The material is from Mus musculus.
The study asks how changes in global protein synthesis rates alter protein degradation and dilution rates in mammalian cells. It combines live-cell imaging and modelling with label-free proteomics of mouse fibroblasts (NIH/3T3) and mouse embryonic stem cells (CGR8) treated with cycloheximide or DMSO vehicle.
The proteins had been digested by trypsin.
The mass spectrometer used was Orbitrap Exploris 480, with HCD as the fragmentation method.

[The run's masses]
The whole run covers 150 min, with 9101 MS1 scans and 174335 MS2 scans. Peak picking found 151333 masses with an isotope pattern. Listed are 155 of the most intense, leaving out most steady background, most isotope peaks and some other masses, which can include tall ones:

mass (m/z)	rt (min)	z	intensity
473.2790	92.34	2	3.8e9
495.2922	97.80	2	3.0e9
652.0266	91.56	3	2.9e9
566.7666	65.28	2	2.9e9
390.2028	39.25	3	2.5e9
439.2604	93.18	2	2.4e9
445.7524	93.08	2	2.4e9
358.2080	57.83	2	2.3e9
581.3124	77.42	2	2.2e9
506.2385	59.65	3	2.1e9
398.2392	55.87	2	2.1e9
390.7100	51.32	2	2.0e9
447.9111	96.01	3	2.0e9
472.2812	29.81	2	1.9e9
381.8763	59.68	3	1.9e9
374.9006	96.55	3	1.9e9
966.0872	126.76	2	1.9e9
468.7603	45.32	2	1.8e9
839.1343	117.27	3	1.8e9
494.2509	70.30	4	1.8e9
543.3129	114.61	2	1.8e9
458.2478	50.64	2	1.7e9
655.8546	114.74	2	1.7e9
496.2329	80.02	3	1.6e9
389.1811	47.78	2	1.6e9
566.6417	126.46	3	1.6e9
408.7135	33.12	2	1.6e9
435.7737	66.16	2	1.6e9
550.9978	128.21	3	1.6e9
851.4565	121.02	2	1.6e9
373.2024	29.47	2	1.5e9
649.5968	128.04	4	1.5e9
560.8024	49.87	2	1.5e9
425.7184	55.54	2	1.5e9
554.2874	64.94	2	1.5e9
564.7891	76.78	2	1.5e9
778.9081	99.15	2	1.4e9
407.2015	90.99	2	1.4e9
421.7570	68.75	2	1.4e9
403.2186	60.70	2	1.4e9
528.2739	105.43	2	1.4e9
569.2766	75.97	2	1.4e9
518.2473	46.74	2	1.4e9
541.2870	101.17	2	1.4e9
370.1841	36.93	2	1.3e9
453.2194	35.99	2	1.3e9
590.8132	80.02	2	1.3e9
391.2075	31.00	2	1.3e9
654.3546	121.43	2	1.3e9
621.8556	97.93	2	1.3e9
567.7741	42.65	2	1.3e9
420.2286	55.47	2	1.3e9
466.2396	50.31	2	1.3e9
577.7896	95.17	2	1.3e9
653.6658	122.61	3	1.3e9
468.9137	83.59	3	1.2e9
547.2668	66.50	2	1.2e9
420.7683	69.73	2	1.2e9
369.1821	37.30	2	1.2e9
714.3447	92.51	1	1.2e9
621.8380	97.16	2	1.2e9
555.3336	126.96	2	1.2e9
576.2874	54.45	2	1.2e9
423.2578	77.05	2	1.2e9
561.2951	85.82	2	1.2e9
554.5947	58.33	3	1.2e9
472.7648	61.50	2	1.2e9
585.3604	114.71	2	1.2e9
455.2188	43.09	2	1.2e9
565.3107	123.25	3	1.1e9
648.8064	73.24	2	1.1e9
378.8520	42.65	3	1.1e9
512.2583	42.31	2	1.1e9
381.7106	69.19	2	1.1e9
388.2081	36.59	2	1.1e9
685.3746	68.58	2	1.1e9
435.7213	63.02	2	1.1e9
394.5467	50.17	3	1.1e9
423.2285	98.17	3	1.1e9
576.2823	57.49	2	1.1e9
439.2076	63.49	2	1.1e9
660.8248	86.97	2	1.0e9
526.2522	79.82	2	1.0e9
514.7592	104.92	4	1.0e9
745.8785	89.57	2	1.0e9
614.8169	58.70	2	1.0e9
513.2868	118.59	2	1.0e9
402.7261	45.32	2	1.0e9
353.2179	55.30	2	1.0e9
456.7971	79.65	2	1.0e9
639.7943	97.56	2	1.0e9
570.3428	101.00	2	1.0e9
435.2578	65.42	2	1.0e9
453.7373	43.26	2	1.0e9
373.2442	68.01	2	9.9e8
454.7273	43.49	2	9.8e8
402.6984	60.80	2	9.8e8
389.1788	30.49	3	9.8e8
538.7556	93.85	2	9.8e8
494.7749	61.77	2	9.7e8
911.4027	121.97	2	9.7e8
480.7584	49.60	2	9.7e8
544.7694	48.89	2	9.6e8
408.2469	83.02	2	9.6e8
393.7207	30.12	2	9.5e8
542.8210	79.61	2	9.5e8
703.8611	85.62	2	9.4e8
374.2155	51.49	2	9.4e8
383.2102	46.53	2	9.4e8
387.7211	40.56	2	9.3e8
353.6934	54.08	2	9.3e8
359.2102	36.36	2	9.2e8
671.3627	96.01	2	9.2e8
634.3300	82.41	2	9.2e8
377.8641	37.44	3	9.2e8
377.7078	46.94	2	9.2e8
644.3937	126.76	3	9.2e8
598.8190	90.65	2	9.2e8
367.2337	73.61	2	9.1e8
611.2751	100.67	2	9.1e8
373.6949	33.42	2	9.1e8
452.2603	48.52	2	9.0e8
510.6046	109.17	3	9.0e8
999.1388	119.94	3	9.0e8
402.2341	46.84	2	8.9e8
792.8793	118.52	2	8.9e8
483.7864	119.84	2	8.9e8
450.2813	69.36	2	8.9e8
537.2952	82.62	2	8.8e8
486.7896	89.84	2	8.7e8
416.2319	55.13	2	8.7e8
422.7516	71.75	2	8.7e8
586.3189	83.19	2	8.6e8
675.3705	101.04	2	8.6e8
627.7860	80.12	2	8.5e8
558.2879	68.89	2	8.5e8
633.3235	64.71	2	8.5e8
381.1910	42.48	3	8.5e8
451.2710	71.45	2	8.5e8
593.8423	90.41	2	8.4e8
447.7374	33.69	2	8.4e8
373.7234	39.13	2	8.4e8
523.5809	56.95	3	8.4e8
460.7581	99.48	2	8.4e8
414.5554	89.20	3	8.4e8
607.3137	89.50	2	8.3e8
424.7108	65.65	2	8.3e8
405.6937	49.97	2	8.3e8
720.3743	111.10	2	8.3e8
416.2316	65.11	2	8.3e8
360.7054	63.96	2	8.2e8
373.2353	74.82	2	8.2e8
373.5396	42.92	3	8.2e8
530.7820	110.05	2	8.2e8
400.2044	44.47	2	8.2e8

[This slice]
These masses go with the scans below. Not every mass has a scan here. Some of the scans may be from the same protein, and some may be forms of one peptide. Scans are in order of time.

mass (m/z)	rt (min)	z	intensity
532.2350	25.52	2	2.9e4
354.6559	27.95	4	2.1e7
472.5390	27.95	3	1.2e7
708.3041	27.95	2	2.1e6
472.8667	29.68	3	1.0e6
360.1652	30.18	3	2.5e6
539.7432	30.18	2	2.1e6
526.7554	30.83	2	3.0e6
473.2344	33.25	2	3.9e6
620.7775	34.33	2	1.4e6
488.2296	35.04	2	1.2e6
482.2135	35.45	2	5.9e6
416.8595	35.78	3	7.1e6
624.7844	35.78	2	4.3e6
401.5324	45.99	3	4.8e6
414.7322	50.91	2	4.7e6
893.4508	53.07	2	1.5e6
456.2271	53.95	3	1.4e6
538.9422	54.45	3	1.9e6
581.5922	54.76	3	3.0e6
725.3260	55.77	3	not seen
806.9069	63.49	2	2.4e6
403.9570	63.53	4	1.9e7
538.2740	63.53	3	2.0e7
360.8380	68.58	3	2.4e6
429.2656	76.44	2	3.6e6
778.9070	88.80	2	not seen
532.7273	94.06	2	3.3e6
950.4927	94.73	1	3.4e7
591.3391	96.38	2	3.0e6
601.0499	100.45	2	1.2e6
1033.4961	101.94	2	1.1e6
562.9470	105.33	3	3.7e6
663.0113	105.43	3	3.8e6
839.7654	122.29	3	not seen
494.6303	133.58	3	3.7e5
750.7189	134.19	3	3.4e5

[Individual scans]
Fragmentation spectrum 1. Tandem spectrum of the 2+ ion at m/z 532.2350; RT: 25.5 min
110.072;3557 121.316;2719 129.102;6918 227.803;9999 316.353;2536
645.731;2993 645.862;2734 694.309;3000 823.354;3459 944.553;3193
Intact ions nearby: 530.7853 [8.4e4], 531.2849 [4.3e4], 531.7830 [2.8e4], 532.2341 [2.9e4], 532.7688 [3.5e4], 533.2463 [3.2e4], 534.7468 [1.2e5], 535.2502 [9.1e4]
Match: unknown

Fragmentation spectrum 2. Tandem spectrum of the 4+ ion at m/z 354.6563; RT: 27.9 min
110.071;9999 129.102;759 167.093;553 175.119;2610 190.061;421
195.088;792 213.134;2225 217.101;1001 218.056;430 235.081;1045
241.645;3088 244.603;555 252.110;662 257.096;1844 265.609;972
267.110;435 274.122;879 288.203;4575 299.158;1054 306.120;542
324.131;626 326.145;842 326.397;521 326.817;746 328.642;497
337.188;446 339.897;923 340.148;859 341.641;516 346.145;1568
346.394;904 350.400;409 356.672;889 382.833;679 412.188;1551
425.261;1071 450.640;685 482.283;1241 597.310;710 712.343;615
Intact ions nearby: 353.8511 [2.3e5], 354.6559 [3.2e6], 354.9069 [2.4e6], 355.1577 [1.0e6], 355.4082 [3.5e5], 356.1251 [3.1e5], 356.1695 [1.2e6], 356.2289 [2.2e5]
Match: NHEGHEDDGHIR
P(correct): 99%
From: E3 ubiquitin-protein ligase CHIP (Stub1, Q9WUD1)
Ions assigned:
| m/z | ion |
|---|---|
| 110.071 | Imm-H |
| 167.093 | int GH-CO |
| 175.119 | y(1) |
| 195.088 | int GH |
| 213.134 | y(3)(2+) |
| 235.081 | b(2)-NH3 |
| 241.645 | y(4)(2+) |
| 252.110 | b(2) |
| 267.110 | int HE |
| 288.203 | y(2) |
| 299.158 | y(5)(2+) |
| 306.120 | int HEG-H2O |
| 324.131 | int HEG |
| 326.145 | y(11)(4+) |
| 326.397 | y(11)(4+) 13C |
| 326.817 | y(8)(3+) |
| 350.400 | parent-NH3(4+) |
| 356.672 | y(6)(2+) |
| 412.188 | y(7)-H2O(2+) |
| 425.261 | y(3) |
| 482.283 | y(4) |
| 597.310 | y(5) |
| 712.343 | y(6) |

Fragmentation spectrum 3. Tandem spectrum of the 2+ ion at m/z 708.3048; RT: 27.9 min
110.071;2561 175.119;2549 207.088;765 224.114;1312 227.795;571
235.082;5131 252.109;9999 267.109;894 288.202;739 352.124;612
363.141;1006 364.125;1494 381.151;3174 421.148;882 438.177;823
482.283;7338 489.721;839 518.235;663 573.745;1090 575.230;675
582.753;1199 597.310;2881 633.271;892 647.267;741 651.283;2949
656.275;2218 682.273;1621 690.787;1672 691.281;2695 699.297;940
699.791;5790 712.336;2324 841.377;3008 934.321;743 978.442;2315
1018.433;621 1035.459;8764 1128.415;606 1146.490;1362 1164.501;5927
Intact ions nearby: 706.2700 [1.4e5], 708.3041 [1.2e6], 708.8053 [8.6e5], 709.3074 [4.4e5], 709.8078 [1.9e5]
The same neutral mass as scan 2, at another charge and at about the same time. The peaks in common include that scan's b(2), y(1), y(2), y(4), y(5) and y(6).
Match: NHEGHEDDGHIR
P(correct): 99%
From: E3 ubiquitin-protein ligase CHIP (Stub1, Q9WUD1)
Ions assigned:
| m/z | ion |
|---|---|
| 110.071 | Imm-H |
| 175.119 | y(1) |
| 224.114 | a(2) |
| 235.082 | b(2)-NH3 |
| 252.109 | b(2) |
| 267.109 | int HE |
| 288.202 | y(2) |
| 363.141 | b(3)-H2O |
| 364.125 | b(3)-NH3 |
| 381.151 | b(3) |
| 421.148 | b(4)-NH3 |
| 438.177 | b(4) |
| 482.283 | y(4) |
| 489.721 | y(8)(2+) |
| 518.235 | y(9)(2+) |
| 573.745 | y(10)-H2O(2+) |
| 575.230 | b(5) |
| 582.753 | y(10)(2+) |
| 597.310 | y(5) |
| 651.283 | y(11)(2+) |
| 699.297 | parent-H2O(2+) |
| 699.791 | parent-NH3(2+) |
| 712.336 | y(6) |
| 841.377 | y(7) |
| 934.321 | b(8) |
| 978.442 | y(8) |
| 1018.433 | y(9)-NH3 |
| 1035.459 | y(9) |
| 1128.415 | b(10) |
| 1146.490 | y(10)-H2O |
| 1164.501 | y(10) |

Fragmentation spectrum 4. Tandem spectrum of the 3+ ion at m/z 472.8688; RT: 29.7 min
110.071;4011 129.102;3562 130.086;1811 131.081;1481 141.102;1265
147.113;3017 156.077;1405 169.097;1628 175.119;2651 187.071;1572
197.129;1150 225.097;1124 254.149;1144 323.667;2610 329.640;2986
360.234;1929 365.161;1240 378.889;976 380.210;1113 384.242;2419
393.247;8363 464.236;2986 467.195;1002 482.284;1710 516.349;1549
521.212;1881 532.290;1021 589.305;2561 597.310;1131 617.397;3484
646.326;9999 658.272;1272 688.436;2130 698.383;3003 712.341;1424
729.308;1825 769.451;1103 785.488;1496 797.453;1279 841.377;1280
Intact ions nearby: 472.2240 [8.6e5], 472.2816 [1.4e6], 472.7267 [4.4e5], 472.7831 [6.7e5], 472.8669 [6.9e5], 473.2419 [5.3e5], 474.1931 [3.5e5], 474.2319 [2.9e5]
Against scan 2, this peptide measures about 0.99 Da heavier. The peaks in common include scan 2's y(1), y(4), y(5) and y(6).
Match: N[+0.9840]HEGHEDDGHIR
P(correct): 75%
Could also be: NHEGHEDDGHIR with an M+1 precursor (5%)
The 1 Da shift has two readings: isotope or deamidation.
From: E3 ubiquitin-protein ligase CHIP (Stub1, Q9WUD1), if the peptide is right
Ions assigned (top candidate):
| m/z | ion |
|---|---|
| 110.071 | Imm-H |
| 175.119 | y(1) |
| 225.097 | a(2) |
| 467.195 | parent-NH3(3+) |
| 482.284 | y(4) |
| 597.310 | y(5) |
| 712.341 | y(6) |
| 841.377 | y(7) |

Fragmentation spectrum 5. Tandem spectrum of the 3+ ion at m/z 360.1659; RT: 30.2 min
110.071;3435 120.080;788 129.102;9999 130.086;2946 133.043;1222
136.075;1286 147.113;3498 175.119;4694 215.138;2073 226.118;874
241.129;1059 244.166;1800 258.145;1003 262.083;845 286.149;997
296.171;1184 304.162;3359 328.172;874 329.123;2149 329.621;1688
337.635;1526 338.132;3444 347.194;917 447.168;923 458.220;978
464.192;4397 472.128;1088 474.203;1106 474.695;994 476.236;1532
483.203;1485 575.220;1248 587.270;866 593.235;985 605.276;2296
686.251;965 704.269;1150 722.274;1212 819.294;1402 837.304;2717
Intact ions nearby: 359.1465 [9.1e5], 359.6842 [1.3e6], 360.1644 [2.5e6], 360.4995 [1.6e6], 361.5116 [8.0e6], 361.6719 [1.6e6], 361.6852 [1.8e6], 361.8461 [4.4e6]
Match: LKDEEC[+57.0215]ER
P(correct): 99%
From: RAB3A interacting protein (Rab3ip, A0A1W2P7K6)
Ions assigned:
| m/z | ion |
|---|---|
| 133.043 | Imm-C(cam) |
| 175.119 | y(1) |
| 286.149 | y(2)-H2O |
| 304.162 | y(2) |
| 447.168 | y(3)-NH3 |
| 464.192 | y(3) |
| 474.695 | y(7)-NH3(2+) |
| 483.203 | y(7)(2+) |
| 575.220 | y(4)-H2O |
| 593.235 | y(4) |
| 704.269 | y(5)-H2O |
| 722.274 | y(5) |
| 819.294 | y(6)-H2O |
| 837.304 | y(6) |

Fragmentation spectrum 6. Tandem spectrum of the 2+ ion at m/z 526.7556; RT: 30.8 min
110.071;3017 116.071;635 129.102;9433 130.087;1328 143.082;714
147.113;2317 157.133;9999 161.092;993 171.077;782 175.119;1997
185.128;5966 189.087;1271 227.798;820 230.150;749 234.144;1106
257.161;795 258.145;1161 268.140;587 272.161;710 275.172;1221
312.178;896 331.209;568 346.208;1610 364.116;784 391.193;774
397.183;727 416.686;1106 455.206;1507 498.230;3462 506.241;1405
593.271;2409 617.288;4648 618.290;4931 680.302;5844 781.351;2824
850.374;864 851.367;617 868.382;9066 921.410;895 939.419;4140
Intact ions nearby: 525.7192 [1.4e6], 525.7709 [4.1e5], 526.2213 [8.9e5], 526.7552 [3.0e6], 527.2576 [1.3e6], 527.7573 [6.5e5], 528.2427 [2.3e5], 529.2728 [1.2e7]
Match: LASTSSC[+57.0215]AQK
P(correct): 99%
From: Transforming acidic coiled-coil-containing protein 1 (Tacc1, Q6Y685)
Ions assigned:
| m/z | ion |
|---|---|
| 129.102 | y(1)-H2O |
| 130.087 | y(1)-NH3 |
| 147.113 | y(1) |
| 157.133 | a(2) |
| 161.092 | int ST-CO |
| 171.077 | int ST-H2O |
| 185.128 | b(2) |
| 189.087 | int ST |
| 257.161 | y(2)-H2O |
| 258.145 | y(2)-NH3 |
| 272.161 | b(3) |
| 275.172 | y(2) |
| 346.208 | y(3) |
| 506.241 | y(4) |
| 593.271 | y(5) |
| 680.302 | y(6) |
| 781.351 | y(7) |
| 850.374 | y(8)-H2O |
| 868.382 | y(8) |
| 921.410 | y(9)-H2O |
| 939.419 | y(9) |

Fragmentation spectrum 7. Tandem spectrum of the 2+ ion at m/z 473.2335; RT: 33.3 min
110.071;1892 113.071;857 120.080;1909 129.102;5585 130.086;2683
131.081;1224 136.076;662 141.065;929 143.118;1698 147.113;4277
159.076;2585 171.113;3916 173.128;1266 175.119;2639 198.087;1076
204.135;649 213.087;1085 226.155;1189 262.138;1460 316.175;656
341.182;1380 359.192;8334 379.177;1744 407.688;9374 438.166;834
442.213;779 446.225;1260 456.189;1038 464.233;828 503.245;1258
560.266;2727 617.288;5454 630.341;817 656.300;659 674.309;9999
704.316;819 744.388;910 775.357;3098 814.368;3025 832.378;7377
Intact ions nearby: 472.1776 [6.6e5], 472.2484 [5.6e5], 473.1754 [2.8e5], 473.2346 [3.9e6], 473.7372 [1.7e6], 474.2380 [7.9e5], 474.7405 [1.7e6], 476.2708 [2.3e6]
Match: LGTGGGGSPDK
P(correct): 99%
From: E3 ubiquitin-protein ligase CHIP (Stub1, Q9WUD1)
Ions assigned:
| m/z | ion |
|---|---|
| 129.102 | y(1)-H2O |
| 130.086 | y(1)-NH3 |
| 131.081 | int GT-CO |
| 141.065 | int GT-H2O |
| 143.118 | a(2) |
| 147.113 | y(1) |
| 159.076 | int GT |
| 171.113 | b(2) |
| 213.087 | int PD |
| 262.138 | y(2) |
| 341.182 | y(3)-H2O |
| 359.192 | y(3) |
| 379.177 | y(9)-H2O(2+) |
| 407.688 | y(10)-H2O(2+) |
| 446.225 | y(4) |
| 464.233 | parent-H2O(2+) |
| 503.245 | y(5) |
| 560.266 | y(6) |
| 617.288 | y(7) |
| 656.300 | y(8)-H2O |
| 674.309 | y(8) |
| 775.357 | y(9) |
| 814.368 | y(10)-H2O |
| 832.378 | y(10) |

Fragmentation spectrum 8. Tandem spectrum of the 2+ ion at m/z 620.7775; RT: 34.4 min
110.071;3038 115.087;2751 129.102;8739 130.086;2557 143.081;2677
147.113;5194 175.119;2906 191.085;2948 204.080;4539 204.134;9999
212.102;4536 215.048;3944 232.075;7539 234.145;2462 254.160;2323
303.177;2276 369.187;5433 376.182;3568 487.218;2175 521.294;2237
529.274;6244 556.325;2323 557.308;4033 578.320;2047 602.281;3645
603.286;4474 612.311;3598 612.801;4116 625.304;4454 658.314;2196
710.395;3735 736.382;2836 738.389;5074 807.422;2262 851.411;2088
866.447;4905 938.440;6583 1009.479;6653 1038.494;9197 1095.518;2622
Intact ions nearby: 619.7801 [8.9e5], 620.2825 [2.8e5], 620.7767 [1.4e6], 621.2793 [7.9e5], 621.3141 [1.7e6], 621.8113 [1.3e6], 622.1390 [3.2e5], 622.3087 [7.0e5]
Match: AC[+57.0215]ASDSQSSISK
P(correct): 99%
From: Phosphatidylinositol-3,5-bisphosphate 3-phosphatase MTMR3 (Mtmr3, Q8K296)
Ions assigned:
| m/z | ion |
|---|---|
| 129.102 | y(1)-H2O |
| 130.086 | y(1)-NH3 |
| 147.113 | y(1) |
| 204.080 | a(2) |
| 232.075 | b(2) |
| 234.145 | y(2) |
| 521.294 | y(5) |
| 736.382 | y(7) |
| 851.411 | y(8) |
| 938.440 | y(9) |
| 1009.479 | y(10) |
Another precursor seems to contribute: RPDQQLQGDGK, charge 2, m/z 621.31; its peaks: y(2) 204.134, b(2) 254.160, b(3) 369.187, y(4) 376.182, b(5) 625.304, b(6) 738.389, b(7) 866.447, b(9) 1038.494, b(10) 1095.518

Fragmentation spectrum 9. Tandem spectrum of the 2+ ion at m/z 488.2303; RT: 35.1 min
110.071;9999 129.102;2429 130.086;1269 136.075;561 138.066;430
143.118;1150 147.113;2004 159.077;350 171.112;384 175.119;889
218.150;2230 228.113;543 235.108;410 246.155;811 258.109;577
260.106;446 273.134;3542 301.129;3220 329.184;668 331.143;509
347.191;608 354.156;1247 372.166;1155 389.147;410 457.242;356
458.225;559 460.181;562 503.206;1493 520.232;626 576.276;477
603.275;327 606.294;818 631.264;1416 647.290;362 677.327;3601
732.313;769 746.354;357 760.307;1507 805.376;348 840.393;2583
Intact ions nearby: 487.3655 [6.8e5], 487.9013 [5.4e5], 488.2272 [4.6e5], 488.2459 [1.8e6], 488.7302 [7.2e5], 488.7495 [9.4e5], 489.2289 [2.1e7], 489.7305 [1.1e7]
Match: ASAVEC[+57.0215]GGPK
P(correct): 90%
From: RAB3A interacting protein (Rab3ip, A0A1W2P7K6)
Ions assigned:
| m/z | ion |
|---|---|
| 129.102 | y(1)-H2O |
| 130.086 | y(1)-NH3 |
| 147.113 | y(1) |
| 159.077 | b(2) |
| 329.184 | b(4) |
| 458.225 | b(5) |
| 647.290 | y(6) |
| 746.354 | y(7) |

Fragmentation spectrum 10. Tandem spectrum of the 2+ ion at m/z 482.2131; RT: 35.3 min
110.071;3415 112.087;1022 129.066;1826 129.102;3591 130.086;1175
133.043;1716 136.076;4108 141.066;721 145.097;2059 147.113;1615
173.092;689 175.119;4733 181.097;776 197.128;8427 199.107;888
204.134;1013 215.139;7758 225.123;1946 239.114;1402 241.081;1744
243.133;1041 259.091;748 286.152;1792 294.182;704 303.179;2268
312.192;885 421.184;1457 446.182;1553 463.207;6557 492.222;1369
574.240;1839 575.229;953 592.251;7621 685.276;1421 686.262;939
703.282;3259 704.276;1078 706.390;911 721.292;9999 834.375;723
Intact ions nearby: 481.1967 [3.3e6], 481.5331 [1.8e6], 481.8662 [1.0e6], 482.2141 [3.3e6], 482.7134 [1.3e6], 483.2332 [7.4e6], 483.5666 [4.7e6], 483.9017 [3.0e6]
Match: ELEEC[+57.0215]QR
P(correct): 99%
From: E3 ubiquitin-protein ligase CHIP (Stub1, Q9WUD1)
Ions assigned:
| m/z | ion |
|---|---|
| 112.087 | Imm-R-NH3 |
| 133.043 | Imm-C(cam) |
| 175.119 | y(1) |
| 215.139 | a(2) |
| 225.123 | b(2)-H2O |
| 241.081 | int EE-H2O |
| 243.133 | b(2) |
| 259.091 | int EE |
| 286.152 | y(2)-NH3 |
| 303.179 | y(2) |
| 446.182 | y(3)-NH3 |
| 463.207 | y(3) |
| 574.240 | y(4)-H2O |
| 575.229 | y(4)-NH3 |
| 592.251 | y(4) |
| 703.282 | y(5)-H2O |
| 721.292 | y(5) |
| 834.375 | y(6) |

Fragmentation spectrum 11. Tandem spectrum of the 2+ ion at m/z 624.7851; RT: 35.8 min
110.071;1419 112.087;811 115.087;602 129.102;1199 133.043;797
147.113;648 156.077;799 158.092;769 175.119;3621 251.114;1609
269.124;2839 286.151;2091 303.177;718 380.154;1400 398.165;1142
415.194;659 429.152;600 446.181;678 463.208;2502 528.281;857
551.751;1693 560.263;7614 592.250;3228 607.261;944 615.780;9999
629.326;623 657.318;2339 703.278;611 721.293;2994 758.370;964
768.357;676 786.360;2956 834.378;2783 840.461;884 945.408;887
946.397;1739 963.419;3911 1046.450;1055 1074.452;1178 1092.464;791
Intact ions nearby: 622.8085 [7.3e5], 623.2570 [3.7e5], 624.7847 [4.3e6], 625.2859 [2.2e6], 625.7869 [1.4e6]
Against scan 10, the neutral mass is about 285.14 Da heavier. Shared peaks include that scan's y(1), y(2), y(3), y(4), y(5) and y(6). Moved by the same mass: scan 10's b(2) to 528.281 (b(4) here).
Match: ERELEEC[+57.0215]QR
P(correct): 99%
From: E3 ubiquitin-protein ligase CHIP (Stub1, Q9WUD1)
Ions assigned:
| m/z | ion |
|---|---|
| 112.087 | Imm-R-NH3 |
| 133.043 | Imm-C(cam) |
| 158.092 | y(1)-NH3 |
| 175.119 | y(1) |
| 269.124 | b(2)-NH3 |
| 286.151 | b(2) |
| 303.177 | y(2) |
| 398.165 | b(3)-NH3 |
| 415.194 | b(3) |
| 446.181 | y(3)-NH3 |
| 463.208 | y(3) |
| 528.281 | b(4) |
| 551.751 | y(8)-NH3(2+) |
| 560.263 | y(8)(2+) |
| 592.250 | y(4) |
| 615.780 | parent-H2O(2+) |
| 629.326 | a(5) |
| 657.318 | b(5) |
| 703.278 | y(5)-H2O |
| 721.293 | y(5) |
| 758.370 | a(6) |
| 768.357 | b(6)-H2O |
| 786.360 | b(6) |
| 834.378 | y(6) |
| 945.408 | y(7)-H2O |
| 946.397 | b(7) |
| 963.419 | y(7) |
| 1046.450 | a(8) |
| 1074.452 | b(8) |

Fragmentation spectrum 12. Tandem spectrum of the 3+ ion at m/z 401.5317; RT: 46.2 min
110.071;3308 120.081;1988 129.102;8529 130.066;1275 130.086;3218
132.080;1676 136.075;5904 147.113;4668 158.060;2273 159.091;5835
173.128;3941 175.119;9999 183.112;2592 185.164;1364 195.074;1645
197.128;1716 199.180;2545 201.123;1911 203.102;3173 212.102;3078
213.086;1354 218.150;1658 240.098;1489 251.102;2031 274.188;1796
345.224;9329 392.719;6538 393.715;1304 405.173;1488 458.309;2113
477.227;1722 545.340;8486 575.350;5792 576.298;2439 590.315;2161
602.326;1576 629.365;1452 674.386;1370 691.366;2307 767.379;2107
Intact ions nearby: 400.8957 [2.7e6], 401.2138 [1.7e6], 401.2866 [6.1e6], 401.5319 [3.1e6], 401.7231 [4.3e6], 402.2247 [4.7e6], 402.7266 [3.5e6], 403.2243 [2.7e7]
Match: QVDYEVNAHK
P(correct): 60%
From: tRNA N(3)-cytidine methyltransferase METTL2 (Mettl2, Q8BMK1), if the peptide is right
Ions assigned:
| m/z | ion |
|---|---|
| 110.071 | Imm-H |
| 129.102 | y(1)-H2O |
| 130.086 | y(1)-NH3 |
| 136.075 | Imm-Y |
| 147.113 | y(1) |

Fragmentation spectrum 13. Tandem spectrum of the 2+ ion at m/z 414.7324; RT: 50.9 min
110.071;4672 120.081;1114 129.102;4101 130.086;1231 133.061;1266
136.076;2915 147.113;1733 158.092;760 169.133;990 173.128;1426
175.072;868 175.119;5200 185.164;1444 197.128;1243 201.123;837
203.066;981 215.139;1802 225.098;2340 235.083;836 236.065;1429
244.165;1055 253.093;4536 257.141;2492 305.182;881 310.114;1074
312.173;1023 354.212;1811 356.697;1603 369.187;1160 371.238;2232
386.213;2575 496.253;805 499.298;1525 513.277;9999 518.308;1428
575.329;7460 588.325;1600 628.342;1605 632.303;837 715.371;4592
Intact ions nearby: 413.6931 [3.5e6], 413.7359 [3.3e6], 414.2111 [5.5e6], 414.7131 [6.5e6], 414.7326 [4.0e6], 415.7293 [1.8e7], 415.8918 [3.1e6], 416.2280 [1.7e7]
Match: ISEIPNR
P(correct): 99%
From: Transforming acidic coiled-coil-containing protein 1 (Tacc1, Q6Y685)
Ions assigned:
| m/z | ion |
|---|---|
| 158.092 | y(1)-NH3 |
| 173.128 | a(2) |
| 175.119 | y(1) |
| 201.123 | b(2) |
| 369.187 | y(3)-NH3 |
| 386.213 | y(3) |
| 499.298 | y(4) |
| 628.342 | y(5) |
| 715.371 | y(6) |

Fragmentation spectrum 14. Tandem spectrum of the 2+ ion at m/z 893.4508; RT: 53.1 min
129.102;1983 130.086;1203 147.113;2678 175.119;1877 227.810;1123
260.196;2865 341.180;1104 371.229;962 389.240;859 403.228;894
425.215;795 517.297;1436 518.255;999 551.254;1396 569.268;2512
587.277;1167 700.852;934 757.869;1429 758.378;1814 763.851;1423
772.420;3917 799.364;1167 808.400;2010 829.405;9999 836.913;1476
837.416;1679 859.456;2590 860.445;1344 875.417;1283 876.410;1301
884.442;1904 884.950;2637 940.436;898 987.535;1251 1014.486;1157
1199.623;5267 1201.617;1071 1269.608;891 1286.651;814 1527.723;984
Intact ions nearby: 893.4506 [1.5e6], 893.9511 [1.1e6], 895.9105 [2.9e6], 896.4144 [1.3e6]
Compared with scan 7, this peptide measures about 840.43 Da heavier. The peaks in common include that scan's y(1). Moved by the same mass: that scan's y(3) to 1199.623 (y(11) here), y(4) to 1286.651 (y(12) here).
Match: LGTGGGGSPDKSPSAQELK
P(correct): 99%
From: E3 ubiquitin-protein ligase CHIP (Stub1, Q9WUD1)
Ions assigned:
| m/z | ion |
|---|---|
| 129.102 | y(1)-H2O |
| 130.086 | y(1)-NH3 |
| 147.113 | y(1) |
| 260.196 | y(2) |
| 341.180 | int PDK |
| 371.229 | y(3)-H2O |
| 389.240 | y(3) |
| 425.215 | b(6)-H2O |
| 517.297 | y(4) |
| 569.268 | b(8)-H2O |
| 587.277 | b(8) |
| 700.852 | y(14)(2+) |
| 757.869 | y(16)(2+) |
| 763.851 | b(17)(2+) |
| 772.420 | y(7) |
| 799.364 | b(10) |
| 808.400 | y(17)(2+) |
| 836.913 | y(18)(2+) |
| 837.416 | y(18)(2+) 13C |
| 859.456 | y(8) |
| 884.442 | parent-H2O(2+) |
| 884.950 | parent-H2O(2+) 13C |
| 987.535 | y(9) |
| 1014.486 | b(12) |
| 1199.623 | y(11) |
| 1269.608 | b(15) |
| 1286.651 | y(12) |

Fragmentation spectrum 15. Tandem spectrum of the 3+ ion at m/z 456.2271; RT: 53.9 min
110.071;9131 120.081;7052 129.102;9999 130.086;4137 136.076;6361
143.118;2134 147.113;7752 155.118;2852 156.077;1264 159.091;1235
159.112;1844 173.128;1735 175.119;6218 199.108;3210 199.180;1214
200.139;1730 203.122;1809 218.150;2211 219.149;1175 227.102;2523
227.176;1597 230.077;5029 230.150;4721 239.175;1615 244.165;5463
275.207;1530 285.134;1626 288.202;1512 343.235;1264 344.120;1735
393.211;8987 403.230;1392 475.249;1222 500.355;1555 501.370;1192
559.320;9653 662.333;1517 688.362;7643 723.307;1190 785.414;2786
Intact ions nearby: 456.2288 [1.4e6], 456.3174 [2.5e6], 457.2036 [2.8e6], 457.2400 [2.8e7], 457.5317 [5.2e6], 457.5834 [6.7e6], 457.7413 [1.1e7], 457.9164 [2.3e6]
Match: VFHHNAWDNVK
P(correct): 60%
From: tRNA N(3)-cytidine methyltransferase METTL2 (Mettl2, Q8BMK1), if the peptide is right
Ions assigned:
| m/z | ion |
|---|---|
| 110.071 | Imm-H |
| 120.081 | Imm-F |
| 129.102 | y(1)-H2O |
| 130.086 | y(1)-NH3 |
| 147.113 | y(1) |
| 159.091 | Imm-W |
| 219.149 | a(2) |
| 475.249 | y(4) |

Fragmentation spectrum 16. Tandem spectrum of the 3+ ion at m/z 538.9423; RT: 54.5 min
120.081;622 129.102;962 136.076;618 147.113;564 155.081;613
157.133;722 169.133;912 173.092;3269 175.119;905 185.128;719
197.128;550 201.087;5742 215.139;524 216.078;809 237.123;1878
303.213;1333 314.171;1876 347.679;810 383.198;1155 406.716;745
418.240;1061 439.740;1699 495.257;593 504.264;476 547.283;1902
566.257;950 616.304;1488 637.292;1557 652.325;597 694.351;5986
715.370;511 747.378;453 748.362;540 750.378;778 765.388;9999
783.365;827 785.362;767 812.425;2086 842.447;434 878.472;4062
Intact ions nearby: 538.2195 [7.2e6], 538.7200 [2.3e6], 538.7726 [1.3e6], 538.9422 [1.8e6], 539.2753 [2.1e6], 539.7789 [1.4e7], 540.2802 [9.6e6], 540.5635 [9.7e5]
Match: no confident match
Seems to contain ions of: AEIAFEDRK, charge 2, m/z 539.78; its peaks: y(1) 147.113, b(2) 201.087, y(2) 303.213, b(3) 314.171, y(3) 418.240, y(4) 547.283, y(5) 694.351, y(6) 765.388, y(7) 878.472

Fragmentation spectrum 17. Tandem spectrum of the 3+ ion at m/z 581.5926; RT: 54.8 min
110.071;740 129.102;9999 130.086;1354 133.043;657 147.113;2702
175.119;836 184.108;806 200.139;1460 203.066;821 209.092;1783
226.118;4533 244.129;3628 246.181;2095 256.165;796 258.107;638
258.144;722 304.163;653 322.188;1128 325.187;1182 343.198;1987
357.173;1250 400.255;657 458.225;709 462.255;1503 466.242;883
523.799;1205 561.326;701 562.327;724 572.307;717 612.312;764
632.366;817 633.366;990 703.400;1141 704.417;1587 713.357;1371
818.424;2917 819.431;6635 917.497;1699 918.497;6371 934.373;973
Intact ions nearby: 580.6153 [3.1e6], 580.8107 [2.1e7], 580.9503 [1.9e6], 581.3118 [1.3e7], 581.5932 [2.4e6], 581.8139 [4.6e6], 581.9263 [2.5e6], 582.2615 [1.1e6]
Match: SDVC[+57.0215]EDGPGLTAEQHK
P(correct): 90%
From: tRNA N(3)-cytidine methyltransferase METTL2 (Mettl2, Q8BMK1)
Ions assigned:
| m/z | ion |
|---|---|
| 110.071 | Imm-H |
| 129.102 | y(1)-H2O |
| 130.086 | y(1)-NH3 |
| 133.043 | Imm-C(cam) |
| 147.113 | y(1) |
| 203.066 | b(2) |
| 612.312 | y(5) |
| 713.357 | y(6) |
Another precursor seems to contribute: DKVDAAVSEVK, charge 2, m/z 580.81; its peaks: b(2) 244.129, y(2) 246.181, b(3) 343.198, b(4) 458.225, y(4) 462.255, y(5) 561.326, y(7) 703.400, y(8) 818.424, y(9) 917.497

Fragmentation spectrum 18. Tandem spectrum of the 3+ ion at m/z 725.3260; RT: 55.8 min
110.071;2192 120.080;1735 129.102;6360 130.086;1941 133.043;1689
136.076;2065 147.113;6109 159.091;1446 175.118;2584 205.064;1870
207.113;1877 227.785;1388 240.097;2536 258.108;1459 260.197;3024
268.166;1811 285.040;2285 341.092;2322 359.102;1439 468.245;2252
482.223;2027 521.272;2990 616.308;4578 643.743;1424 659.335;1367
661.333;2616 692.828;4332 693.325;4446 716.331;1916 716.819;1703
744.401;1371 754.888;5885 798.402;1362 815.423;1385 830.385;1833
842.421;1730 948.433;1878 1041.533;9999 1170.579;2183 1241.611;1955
Match: ESC[+57.0215]DSSPGLAEPEAKPQESR
P(correct): 90%
From: Transforming acidic coiled-coil-containing protein 1 (Tacc1, Q6Y685)
Ions assigned:
| m/z | ion |
|---|---|
| 133.043 | Imm-C(cam) |
| 175.118 | y(1) |
| 268.166 | int PGL |
| 359.102 | b(3)-H2O |
| 468.245 | int PGLAE |
| 521.272 | y(9)(2+) |
| 616.308 | y(5) |
| 744.401 | y(6) |
| 754.888 | y(14)(2+) |
| 798.402 | y(15)(2+) |
| 815.423 | y(7) |
| 1041.533 | y(9) |
| 1170.579 | y(10) |
| 1241.611 | y(11) |

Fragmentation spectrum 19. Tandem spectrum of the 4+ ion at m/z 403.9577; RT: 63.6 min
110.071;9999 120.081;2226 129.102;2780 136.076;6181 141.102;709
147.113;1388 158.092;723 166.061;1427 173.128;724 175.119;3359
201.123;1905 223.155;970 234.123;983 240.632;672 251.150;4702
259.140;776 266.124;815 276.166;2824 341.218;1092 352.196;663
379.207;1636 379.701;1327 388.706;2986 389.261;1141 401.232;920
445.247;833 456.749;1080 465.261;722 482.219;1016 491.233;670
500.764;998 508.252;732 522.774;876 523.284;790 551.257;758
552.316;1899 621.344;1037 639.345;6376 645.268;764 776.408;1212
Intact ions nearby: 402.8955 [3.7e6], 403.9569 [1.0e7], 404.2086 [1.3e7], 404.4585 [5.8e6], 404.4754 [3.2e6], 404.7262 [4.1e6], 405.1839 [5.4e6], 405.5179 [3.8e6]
Match: IHQESELHSYLTR
P(correct): 99%
From: E3 ubiquitin-protein ligase CHIP (Stub1, Q9WUD1)
Ions assigned:
| m/z | ion |
|---|---|
| 110.071 | Imm-H |
| 136.076 | Imm-Y |
| 158.092 | y(1)-NH3 |
| 175.119 | y(1) |
| 223.155 | a(2) |
| 251.150 | b(2) |
| 259.140 | y(2)-NH3 |
| 266.124 | int HQ |
| 276.166 | y(2) |
| 379.207 | b(3) |
| 379.701 | y(6)-H2O(2+) |
| 388.706 | y(6)(2+) |
| 445.247 | y(7)(2+) |
| 500.764 | y(8)-H2O(2+) |
| 508.252 | b(4) |
| 552.316 | y(4) |
| 639.345 | y(5) |
| 776.408 | y(6) |

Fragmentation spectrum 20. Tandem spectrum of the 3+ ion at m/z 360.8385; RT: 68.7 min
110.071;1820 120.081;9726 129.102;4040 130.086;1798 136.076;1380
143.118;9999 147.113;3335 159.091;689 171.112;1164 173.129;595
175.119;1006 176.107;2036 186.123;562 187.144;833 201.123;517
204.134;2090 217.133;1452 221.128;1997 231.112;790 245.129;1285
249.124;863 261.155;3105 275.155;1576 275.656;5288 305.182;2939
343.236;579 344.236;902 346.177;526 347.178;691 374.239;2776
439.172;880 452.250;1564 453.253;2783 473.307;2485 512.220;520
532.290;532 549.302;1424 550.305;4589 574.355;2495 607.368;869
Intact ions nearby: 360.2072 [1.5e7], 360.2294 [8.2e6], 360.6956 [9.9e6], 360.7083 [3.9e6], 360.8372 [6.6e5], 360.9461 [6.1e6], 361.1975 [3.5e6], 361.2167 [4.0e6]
Match: DIPDYLC[+57.0215]GK
P(correct): 90%
From: E3 ubiquitin-protein ligase CHIP (Stub1, Q9WUD1)
Ions assigned:
| m/z | ion |
|---|---|
| 129.102 | y(1)-H2O |
| 130.086 | y(1)-NH3 |
| 136.076 | Imm-Y |
| 147.113 | y(1) |
| 186.123 | y(2)-H2O |
| 201.123 | a(2) |
| 204.134 | y(2) |

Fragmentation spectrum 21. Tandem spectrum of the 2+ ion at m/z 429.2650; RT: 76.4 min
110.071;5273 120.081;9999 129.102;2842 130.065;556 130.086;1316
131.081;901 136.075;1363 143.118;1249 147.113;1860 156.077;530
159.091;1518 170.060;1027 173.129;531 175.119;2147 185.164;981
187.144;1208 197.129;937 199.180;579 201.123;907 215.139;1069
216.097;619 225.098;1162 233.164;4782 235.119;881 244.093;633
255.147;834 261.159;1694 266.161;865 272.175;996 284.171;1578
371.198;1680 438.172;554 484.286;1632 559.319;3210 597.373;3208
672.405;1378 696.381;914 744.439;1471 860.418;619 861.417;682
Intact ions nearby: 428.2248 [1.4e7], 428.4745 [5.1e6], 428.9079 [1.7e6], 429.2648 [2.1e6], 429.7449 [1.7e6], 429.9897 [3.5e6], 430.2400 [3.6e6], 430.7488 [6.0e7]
Match: LFLLSHK
P(correct): 99%
From: CST complex subunit CTC1 (Ctc1, Q5SUQ9)
Ions assigned:
| m/z | ion |
|---|---|
| 110.071 | Imm-H |
| 120.081 | Imm-F |
| 129.102 | y(1)-H2O |
| 130.086 | y(1)-NH3 |
| 147.113 | y(1) |
| 173.129 | int LS-CO |
| 201.123 | int LS |
| 225.098 | int SH |
| 233.164 | a(2) |
| 261.159 | b(2) |
| 266.161 | y(2)-H2O |
| 284.171 | y(2) |
| 371.198 | y(3) |
| 484.286 | y(4) |
| 597.373 | y(5) |
| 744.439 | y(6) |

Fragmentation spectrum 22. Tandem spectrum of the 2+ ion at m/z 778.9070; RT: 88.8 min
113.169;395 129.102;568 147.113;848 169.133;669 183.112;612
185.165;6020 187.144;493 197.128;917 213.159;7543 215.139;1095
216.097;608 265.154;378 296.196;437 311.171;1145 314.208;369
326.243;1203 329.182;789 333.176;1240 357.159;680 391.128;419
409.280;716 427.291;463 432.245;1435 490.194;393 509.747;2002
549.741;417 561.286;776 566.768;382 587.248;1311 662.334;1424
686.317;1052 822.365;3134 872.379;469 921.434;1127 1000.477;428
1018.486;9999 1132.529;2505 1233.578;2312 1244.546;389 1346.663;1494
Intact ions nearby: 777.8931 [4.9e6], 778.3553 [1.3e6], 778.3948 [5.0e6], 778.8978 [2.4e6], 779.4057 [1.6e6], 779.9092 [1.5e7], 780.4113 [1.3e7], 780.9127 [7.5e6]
Match: not identified

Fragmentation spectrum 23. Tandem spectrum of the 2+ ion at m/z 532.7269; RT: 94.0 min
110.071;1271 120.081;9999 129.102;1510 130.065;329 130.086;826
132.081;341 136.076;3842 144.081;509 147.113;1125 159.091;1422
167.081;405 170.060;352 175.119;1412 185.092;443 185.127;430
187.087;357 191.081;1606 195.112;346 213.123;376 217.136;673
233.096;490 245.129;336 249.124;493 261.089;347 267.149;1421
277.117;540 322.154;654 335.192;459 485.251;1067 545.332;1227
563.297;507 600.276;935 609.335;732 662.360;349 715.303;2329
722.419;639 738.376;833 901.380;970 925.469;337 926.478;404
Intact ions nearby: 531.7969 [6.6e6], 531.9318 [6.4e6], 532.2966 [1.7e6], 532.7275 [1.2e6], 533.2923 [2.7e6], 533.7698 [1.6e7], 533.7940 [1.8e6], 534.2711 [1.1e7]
Match: YWDDFYR
P(correct): 99%
From: tRNA N(3)-cytidine methyltransferase METTL2 (Mettl2, Q8BMK1)
Ions assigned:
| m/z | ion |
|---|---|
| 120.081 | Imm-F |
| 136.076 | Imm-Y |
| 159.091 | Imm-W |
| 175.119 | y(1) |
| 322.154 | a(2) |
| 485.251 | y(3) |
| 600.276 | y(4) |
| 715.303 | y(5) |
| 901.380 | y(6) |

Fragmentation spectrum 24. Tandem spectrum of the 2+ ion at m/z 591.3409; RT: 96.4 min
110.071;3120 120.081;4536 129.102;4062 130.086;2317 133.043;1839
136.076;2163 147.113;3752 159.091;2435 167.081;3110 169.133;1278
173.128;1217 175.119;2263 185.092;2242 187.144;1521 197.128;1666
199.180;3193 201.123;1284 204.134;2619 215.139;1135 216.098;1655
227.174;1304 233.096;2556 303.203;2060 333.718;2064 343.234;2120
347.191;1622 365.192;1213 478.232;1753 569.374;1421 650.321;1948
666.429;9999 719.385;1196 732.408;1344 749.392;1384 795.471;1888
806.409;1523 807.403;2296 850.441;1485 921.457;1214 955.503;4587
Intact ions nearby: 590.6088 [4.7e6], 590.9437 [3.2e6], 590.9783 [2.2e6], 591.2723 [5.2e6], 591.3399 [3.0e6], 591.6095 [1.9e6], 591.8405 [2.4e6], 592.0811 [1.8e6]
Match: ILC[+57.0215]EPPLALR
P(correct): 99%
From: CST complex subunit CTC1 (Ctc1, Q5SUQ9)
Ions assigned:
| m/z | ion |
|---|---|
| 133.043 | Imm-C(cam) |
| 175.119 | y(1) |
| 199.180 | a(2) |
| 227.174 | b(2) |
| 333.718 | y(6)(2+) |
| 569.374 | y(5) |
| 666.429 | y(6) |
| 795.471 | y(7) |
| 955.503 | y(8) |
Another precursor seems to contribute: AHGVVVEDITVEQAFR, charge 3, m/z 590.64; its peaks: b(4) 365.192, y(5) 650.321, y(6) 749.392, b(8) 807.403, y(7) 850.441

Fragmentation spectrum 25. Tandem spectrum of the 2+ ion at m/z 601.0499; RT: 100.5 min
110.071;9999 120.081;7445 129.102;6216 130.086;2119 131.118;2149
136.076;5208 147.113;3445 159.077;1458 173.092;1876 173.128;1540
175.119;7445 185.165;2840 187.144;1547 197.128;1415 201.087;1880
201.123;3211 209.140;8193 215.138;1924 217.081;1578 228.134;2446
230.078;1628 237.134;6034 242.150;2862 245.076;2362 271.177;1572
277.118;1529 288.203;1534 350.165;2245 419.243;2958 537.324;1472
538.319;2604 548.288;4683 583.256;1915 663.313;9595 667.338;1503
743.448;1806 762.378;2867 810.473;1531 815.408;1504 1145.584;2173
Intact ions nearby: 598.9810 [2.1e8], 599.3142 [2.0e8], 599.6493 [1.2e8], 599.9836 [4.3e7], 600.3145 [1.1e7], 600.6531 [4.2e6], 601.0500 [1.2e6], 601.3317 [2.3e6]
Match: unknown

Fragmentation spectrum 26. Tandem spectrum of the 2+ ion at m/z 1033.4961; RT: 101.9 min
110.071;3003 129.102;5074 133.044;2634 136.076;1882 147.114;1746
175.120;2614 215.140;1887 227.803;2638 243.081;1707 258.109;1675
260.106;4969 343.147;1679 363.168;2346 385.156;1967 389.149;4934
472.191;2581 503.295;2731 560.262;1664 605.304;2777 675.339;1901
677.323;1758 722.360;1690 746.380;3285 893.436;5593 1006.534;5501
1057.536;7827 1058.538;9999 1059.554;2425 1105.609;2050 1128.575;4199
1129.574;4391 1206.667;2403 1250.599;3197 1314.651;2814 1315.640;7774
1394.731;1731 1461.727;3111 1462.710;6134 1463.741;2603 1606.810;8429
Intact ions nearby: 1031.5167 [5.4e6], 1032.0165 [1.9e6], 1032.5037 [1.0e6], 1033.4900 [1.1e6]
Match: MQEAPDSTTVIFAGDTNLR
P(correct): 99%
From: Tyrosyl-DNA phosphodiesterase 2 (Tdp2, Q9JJX7)
Ions assigned:
| m/z | ion |
|---|---|
| 175.120 | y(1) |
| 243.081 | b(2)-NH3 |
| 260.106 | b(2) |
| 389.149 | b(3) |
| 503.295 | y(4) |
| 675.339 | y(6) |
| 746.380 | y(7) |
| 893.436 | y(8) |
| 1006.534 | y(9) |
| 1105.609 | y(10) |
| 1206.667 | y(11) |
| 1394.731 | y(13) |
| 1606.810 | y(15) |

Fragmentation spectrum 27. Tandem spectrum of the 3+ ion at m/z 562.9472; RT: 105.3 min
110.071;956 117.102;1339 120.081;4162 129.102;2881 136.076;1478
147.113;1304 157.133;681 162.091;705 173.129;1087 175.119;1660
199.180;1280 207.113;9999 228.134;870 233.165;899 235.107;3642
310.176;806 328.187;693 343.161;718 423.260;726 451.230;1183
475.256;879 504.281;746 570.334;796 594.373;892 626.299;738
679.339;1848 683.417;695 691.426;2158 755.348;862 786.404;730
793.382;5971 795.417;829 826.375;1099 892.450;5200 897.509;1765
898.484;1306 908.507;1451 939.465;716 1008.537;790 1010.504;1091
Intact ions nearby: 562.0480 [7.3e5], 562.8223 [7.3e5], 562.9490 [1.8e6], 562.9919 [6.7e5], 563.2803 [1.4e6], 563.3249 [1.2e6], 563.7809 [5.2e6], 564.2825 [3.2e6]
Match: SFPTMLALAEEGQHR
P(correct): 99%
From: CST complex subunit CTC1 (Ctc1, Q5SUQ9)
Ions assigned:
| m/z | ion |
|---|---|
| 110.071 | Imm-H |
| 120.081 | Imm-F |
| 175.119 | y(1) |
| 207.113 | a(2) |
| 235.107 | b(2) |
| 626.299 | y(5) |
| 755.348 | y(6) |
| 826.375 | y(7) |
| 939.465 | y(8) |
| 1010.504 | y(9) |

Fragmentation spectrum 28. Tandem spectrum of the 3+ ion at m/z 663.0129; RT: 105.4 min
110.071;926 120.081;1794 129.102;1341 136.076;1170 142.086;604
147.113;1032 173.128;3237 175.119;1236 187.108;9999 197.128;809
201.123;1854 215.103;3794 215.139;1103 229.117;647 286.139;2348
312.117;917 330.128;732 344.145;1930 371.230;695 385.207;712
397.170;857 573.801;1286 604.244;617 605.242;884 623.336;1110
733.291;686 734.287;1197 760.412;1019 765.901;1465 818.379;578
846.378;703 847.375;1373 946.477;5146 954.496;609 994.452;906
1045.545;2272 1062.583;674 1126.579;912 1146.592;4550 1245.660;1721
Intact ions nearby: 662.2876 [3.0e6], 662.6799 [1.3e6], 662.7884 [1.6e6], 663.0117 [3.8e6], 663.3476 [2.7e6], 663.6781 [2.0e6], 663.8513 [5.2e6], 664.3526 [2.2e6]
Match: DVQ[+0.9840]IGDIVTVGEC[+57.0215]RPLSK
P(correct): 85%
Could also be: DVQIGDIVTVGEC[+57.0215]RPLSK with an M+1 precursor (10%)
The 1 Da shift has two readings: isotope or deamidation.
From: Small ribosomal subunit protein uS17 (Rps11, P62281)
Ions assigned (top candidate):
| m/z | ion |
|---|---|
| 129.102 | y(1)-H2O |
| 147.113 | y(1) |
| 173.128 | int VT-CO |
| 187.108 | a(2) |
| 201.123 | int VT |
| 215.103 | b(2) |
| 229.117 | int VQ[+0.9840] |
| 286.139 | int IGD |
| 344.145 | b(3) |
| 385.207 | int GDIV |
| 573.801 | y(10)(2+) |
| 623.336 | y(11)(2+) |
| 760.412 | y(6) |
| 765.901 | y(14)(2+) |
| 946.477 | y(8) |
| 1045.545 | y(9) |
| 1146.592 | y(10) |
| 1245.660 | y(11) |

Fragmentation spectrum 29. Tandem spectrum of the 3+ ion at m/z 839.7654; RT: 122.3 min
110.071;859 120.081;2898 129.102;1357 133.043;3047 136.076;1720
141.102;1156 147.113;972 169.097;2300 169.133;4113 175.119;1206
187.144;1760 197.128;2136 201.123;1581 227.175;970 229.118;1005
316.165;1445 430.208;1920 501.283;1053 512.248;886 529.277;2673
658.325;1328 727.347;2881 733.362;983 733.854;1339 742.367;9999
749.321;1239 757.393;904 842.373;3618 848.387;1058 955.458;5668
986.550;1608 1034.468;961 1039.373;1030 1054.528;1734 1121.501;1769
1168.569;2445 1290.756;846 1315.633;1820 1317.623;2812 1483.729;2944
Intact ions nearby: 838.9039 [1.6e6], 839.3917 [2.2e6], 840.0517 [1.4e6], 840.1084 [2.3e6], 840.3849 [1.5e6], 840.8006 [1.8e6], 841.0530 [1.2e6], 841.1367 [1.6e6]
Match: unknown
Seems to contain ions of: SLC[+57.0215]PVSWVSAWDDR, charge 2, m/z 839.39; its peaks: y(1) 175.119, b(2) 201.123, y(6) 749.321, y(7) 848.387, y(8) 1034.468, y(9) 1121.501, y(11) 1317.623

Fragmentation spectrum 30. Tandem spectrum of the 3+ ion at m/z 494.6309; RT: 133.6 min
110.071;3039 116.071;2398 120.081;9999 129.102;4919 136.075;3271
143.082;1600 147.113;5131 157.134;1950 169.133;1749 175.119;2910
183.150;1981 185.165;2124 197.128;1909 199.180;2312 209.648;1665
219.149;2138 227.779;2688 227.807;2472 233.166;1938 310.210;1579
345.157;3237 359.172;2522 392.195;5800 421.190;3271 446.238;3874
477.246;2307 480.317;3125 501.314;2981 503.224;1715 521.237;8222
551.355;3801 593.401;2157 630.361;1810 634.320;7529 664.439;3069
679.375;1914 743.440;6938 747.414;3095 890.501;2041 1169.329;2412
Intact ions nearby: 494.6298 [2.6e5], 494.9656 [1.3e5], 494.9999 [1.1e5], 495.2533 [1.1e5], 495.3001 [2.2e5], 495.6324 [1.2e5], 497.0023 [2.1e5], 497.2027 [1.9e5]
Match: APVLVALALIEGGMK
P(correct): 99%
From: Protein tyrosine phosphatase type IVA 1 (Ptp4a1, Q63739)
Ions assigned:
| m/z | ion |
|---|---|
| 129.102 | y(1)-H2O |
| 147.113 | y(1) |
| 310.210 | int PVL |
| 392.195 | y(4) |
| 480.317 | b(5) |
| 503.224 | y(5)-H2O |
| 521.237 | y(5) |
| 551.355 | b(6) |
| 593.401 | int PVLVAL |
| 634.320 | y(6) |
| 664.439 | b(7) |
| 747.414 | y(7) |

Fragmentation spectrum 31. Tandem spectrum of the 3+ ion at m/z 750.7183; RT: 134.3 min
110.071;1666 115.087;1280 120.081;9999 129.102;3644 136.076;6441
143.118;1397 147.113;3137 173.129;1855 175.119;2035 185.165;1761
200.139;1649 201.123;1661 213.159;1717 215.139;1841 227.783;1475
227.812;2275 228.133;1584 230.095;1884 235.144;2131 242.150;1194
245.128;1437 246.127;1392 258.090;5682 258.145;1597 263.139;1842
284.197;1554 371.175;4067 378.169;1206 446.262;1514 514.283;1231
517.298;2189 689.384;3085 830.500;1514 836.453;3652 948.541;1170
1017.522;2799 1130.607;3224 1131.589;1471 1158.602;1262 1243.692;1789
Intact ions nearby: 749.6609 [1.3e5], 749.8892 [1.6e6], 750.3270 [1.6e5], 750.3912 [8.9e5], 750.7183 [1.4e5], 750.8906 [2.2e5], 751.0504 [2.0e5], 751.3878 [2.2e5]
Match: VYFFTQGELDTLFTAAGLEK
P(correct): 90%
From: tRNA N(3)-cytidine methyltransferase METTL2 (Mettl2, Q8BMK1)
Ions assigned:
| m/z | ion |
|---|---|
| 120.081 | Imm-F |
| 129.102 | y(1)-H2O |
| 136.076 | Imm-Y |
| 147.113 | y(1) |
| 235.144 | a(2) |
| 242.150 | int AGL |
| 245.128 | b(2)-H2O |
| 258.145 | y(2)-H2O |
| 263.139 | b(2) |
| 446.262 | y(4) |
| 517.298 | y(5) |
| 689.384 | y(7) |
| 836.453 | y(8) |

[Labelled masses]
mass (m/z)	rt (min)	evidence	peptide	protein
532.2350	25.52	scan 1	unassigned	-
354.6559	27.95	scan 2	NHEGHEDDGHIR	Stub1
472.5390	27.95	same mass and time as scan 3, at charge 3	NHEGHEDDGHIR	Stub1
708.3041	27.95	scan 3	NHEGHEDDGHIR	Stub1
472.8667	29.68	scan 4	N[+0.9840]HEGHEDDGHIR (uncertain)	Stub1, if the peptide is right
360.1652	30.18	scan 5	LKDEEC[+57.0215]ER	Rab3ip
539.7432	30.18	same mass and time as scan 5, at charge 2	LKDEEC[+57.0215]ER	Rab3ip
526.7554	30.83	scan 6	LASTSSC[+57.0215]AQK	Tacc1
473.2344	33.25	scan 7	LGTGGGGSPDK	Stub1
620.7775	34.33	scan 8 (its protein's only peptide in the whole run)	AC[+57.0215]ASDSQSSISK	Mtmr3 (rests on one peptide)
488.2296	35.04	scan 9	ASAVEC[+57.0215]GGPK	Rab3ip
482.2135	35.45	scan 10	ELEEC[+57.0215]QR	Stub1
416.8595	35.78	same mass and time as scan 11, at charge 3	ERELEEC[+57.0215]QR	Stub1
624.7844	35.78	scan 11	ERELEEC[+57.0215]QR	Stub1
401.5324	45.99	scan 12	QVDYEVNAHK (uncertain)	Mettl2, if the peptide is right
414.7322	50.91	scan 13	ISEIPNR	Tacc1
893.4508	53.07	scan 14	LGTGGGGSPDKSPSAQELK	Stub1
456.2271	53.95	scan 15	VFHHNAWDNVK (uncertain)	Mettl2, if the peptide is right
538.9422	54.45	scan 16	unassigned	-
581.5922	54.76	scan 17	SDVC[+57.0215]EDGPGLTAEQHK	Mettl2
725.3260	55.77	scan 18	ESC[+57.0215]DSSPGLAEPEAKPQESR	Tacc1
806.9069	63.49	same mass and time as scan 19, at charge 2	IHQESELHSYLTR	Stub1
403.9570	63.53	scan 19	IHQESELHSYLTR	Stub1
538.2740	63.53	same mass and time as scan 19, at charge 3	IHQESELHSYLTR	Stub1
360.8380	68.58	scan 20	DIPDYLC[+57.0215]GK	Stub1
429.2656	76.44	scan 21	LFLLSHK	Ctc1
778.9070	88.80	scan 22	unassigned	-
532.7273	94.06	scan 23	YWDDFYR	Mettl2
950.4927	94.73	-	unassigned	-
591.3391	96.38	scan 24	ILC[+57.0215]EPPLALR	Ctc1
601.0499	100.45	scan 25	unassigned	-
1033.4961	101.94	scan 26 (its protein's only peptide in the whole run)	MQEAPDSTTVIFAGDTNLR	Tdp2 (rests on one peptide)
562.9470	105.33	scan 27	SFPTMLALAEEGQHR	Ctc1
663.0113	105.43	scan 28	DVQ[+0.9840]IGDIVTVGEC[+57.0215]RPLSK	Rps11
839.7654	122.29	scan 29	unassigned	-
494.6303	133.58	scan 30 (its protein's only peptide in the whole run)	APVLVALALIEGGMK	Ptp4a1 (rests on one peptide)
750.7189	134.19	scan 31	VYFFTQGELDTLFTAAGLEK	Mettl2

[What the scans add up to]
- Scans 2, 3, 7, 10, 11, 14, 19 and 20: 7 peptides of E3 ubiquitin-protein ligase CHIP (Stub1, Q9WUD1). These scans cover residues 13-31, 156-168, 175-195 and 227-235 of its 304 residues. Scan 4 may belong here too.
- Scans 5 and 9: 2 peptides of RAB3A interacting protein (Rab3ip, A0A1W2P7K6). These scans cover residues 174-181 and 368-377 of its 460 residues.
- Scans 6, 13 and 18: 3 peptides of Transforming acidic coiled-coil-containing protein 1 (Tacc1, Q6Y685). These scans cover residues 77-96, 490-496 and 506-515 of its 774 residues.
- Scans 17, 23 and 31: 3 peptides of tRNA N(3)-cytidine methyltransferase METTL2 (Mettl2, Q8BMK1). These scans cover residues 77-83, 120-135 and 315-334 of its 389 residues. Scans 12 and 15 may belong here too.
- Scans 21, 24 and 27: 3 peptides of CST complex subunit CTC1 (Ctc1, Q5SUQ9). These scans cover residues 546-560, 727-733 and 901-910 of its 1212 residues.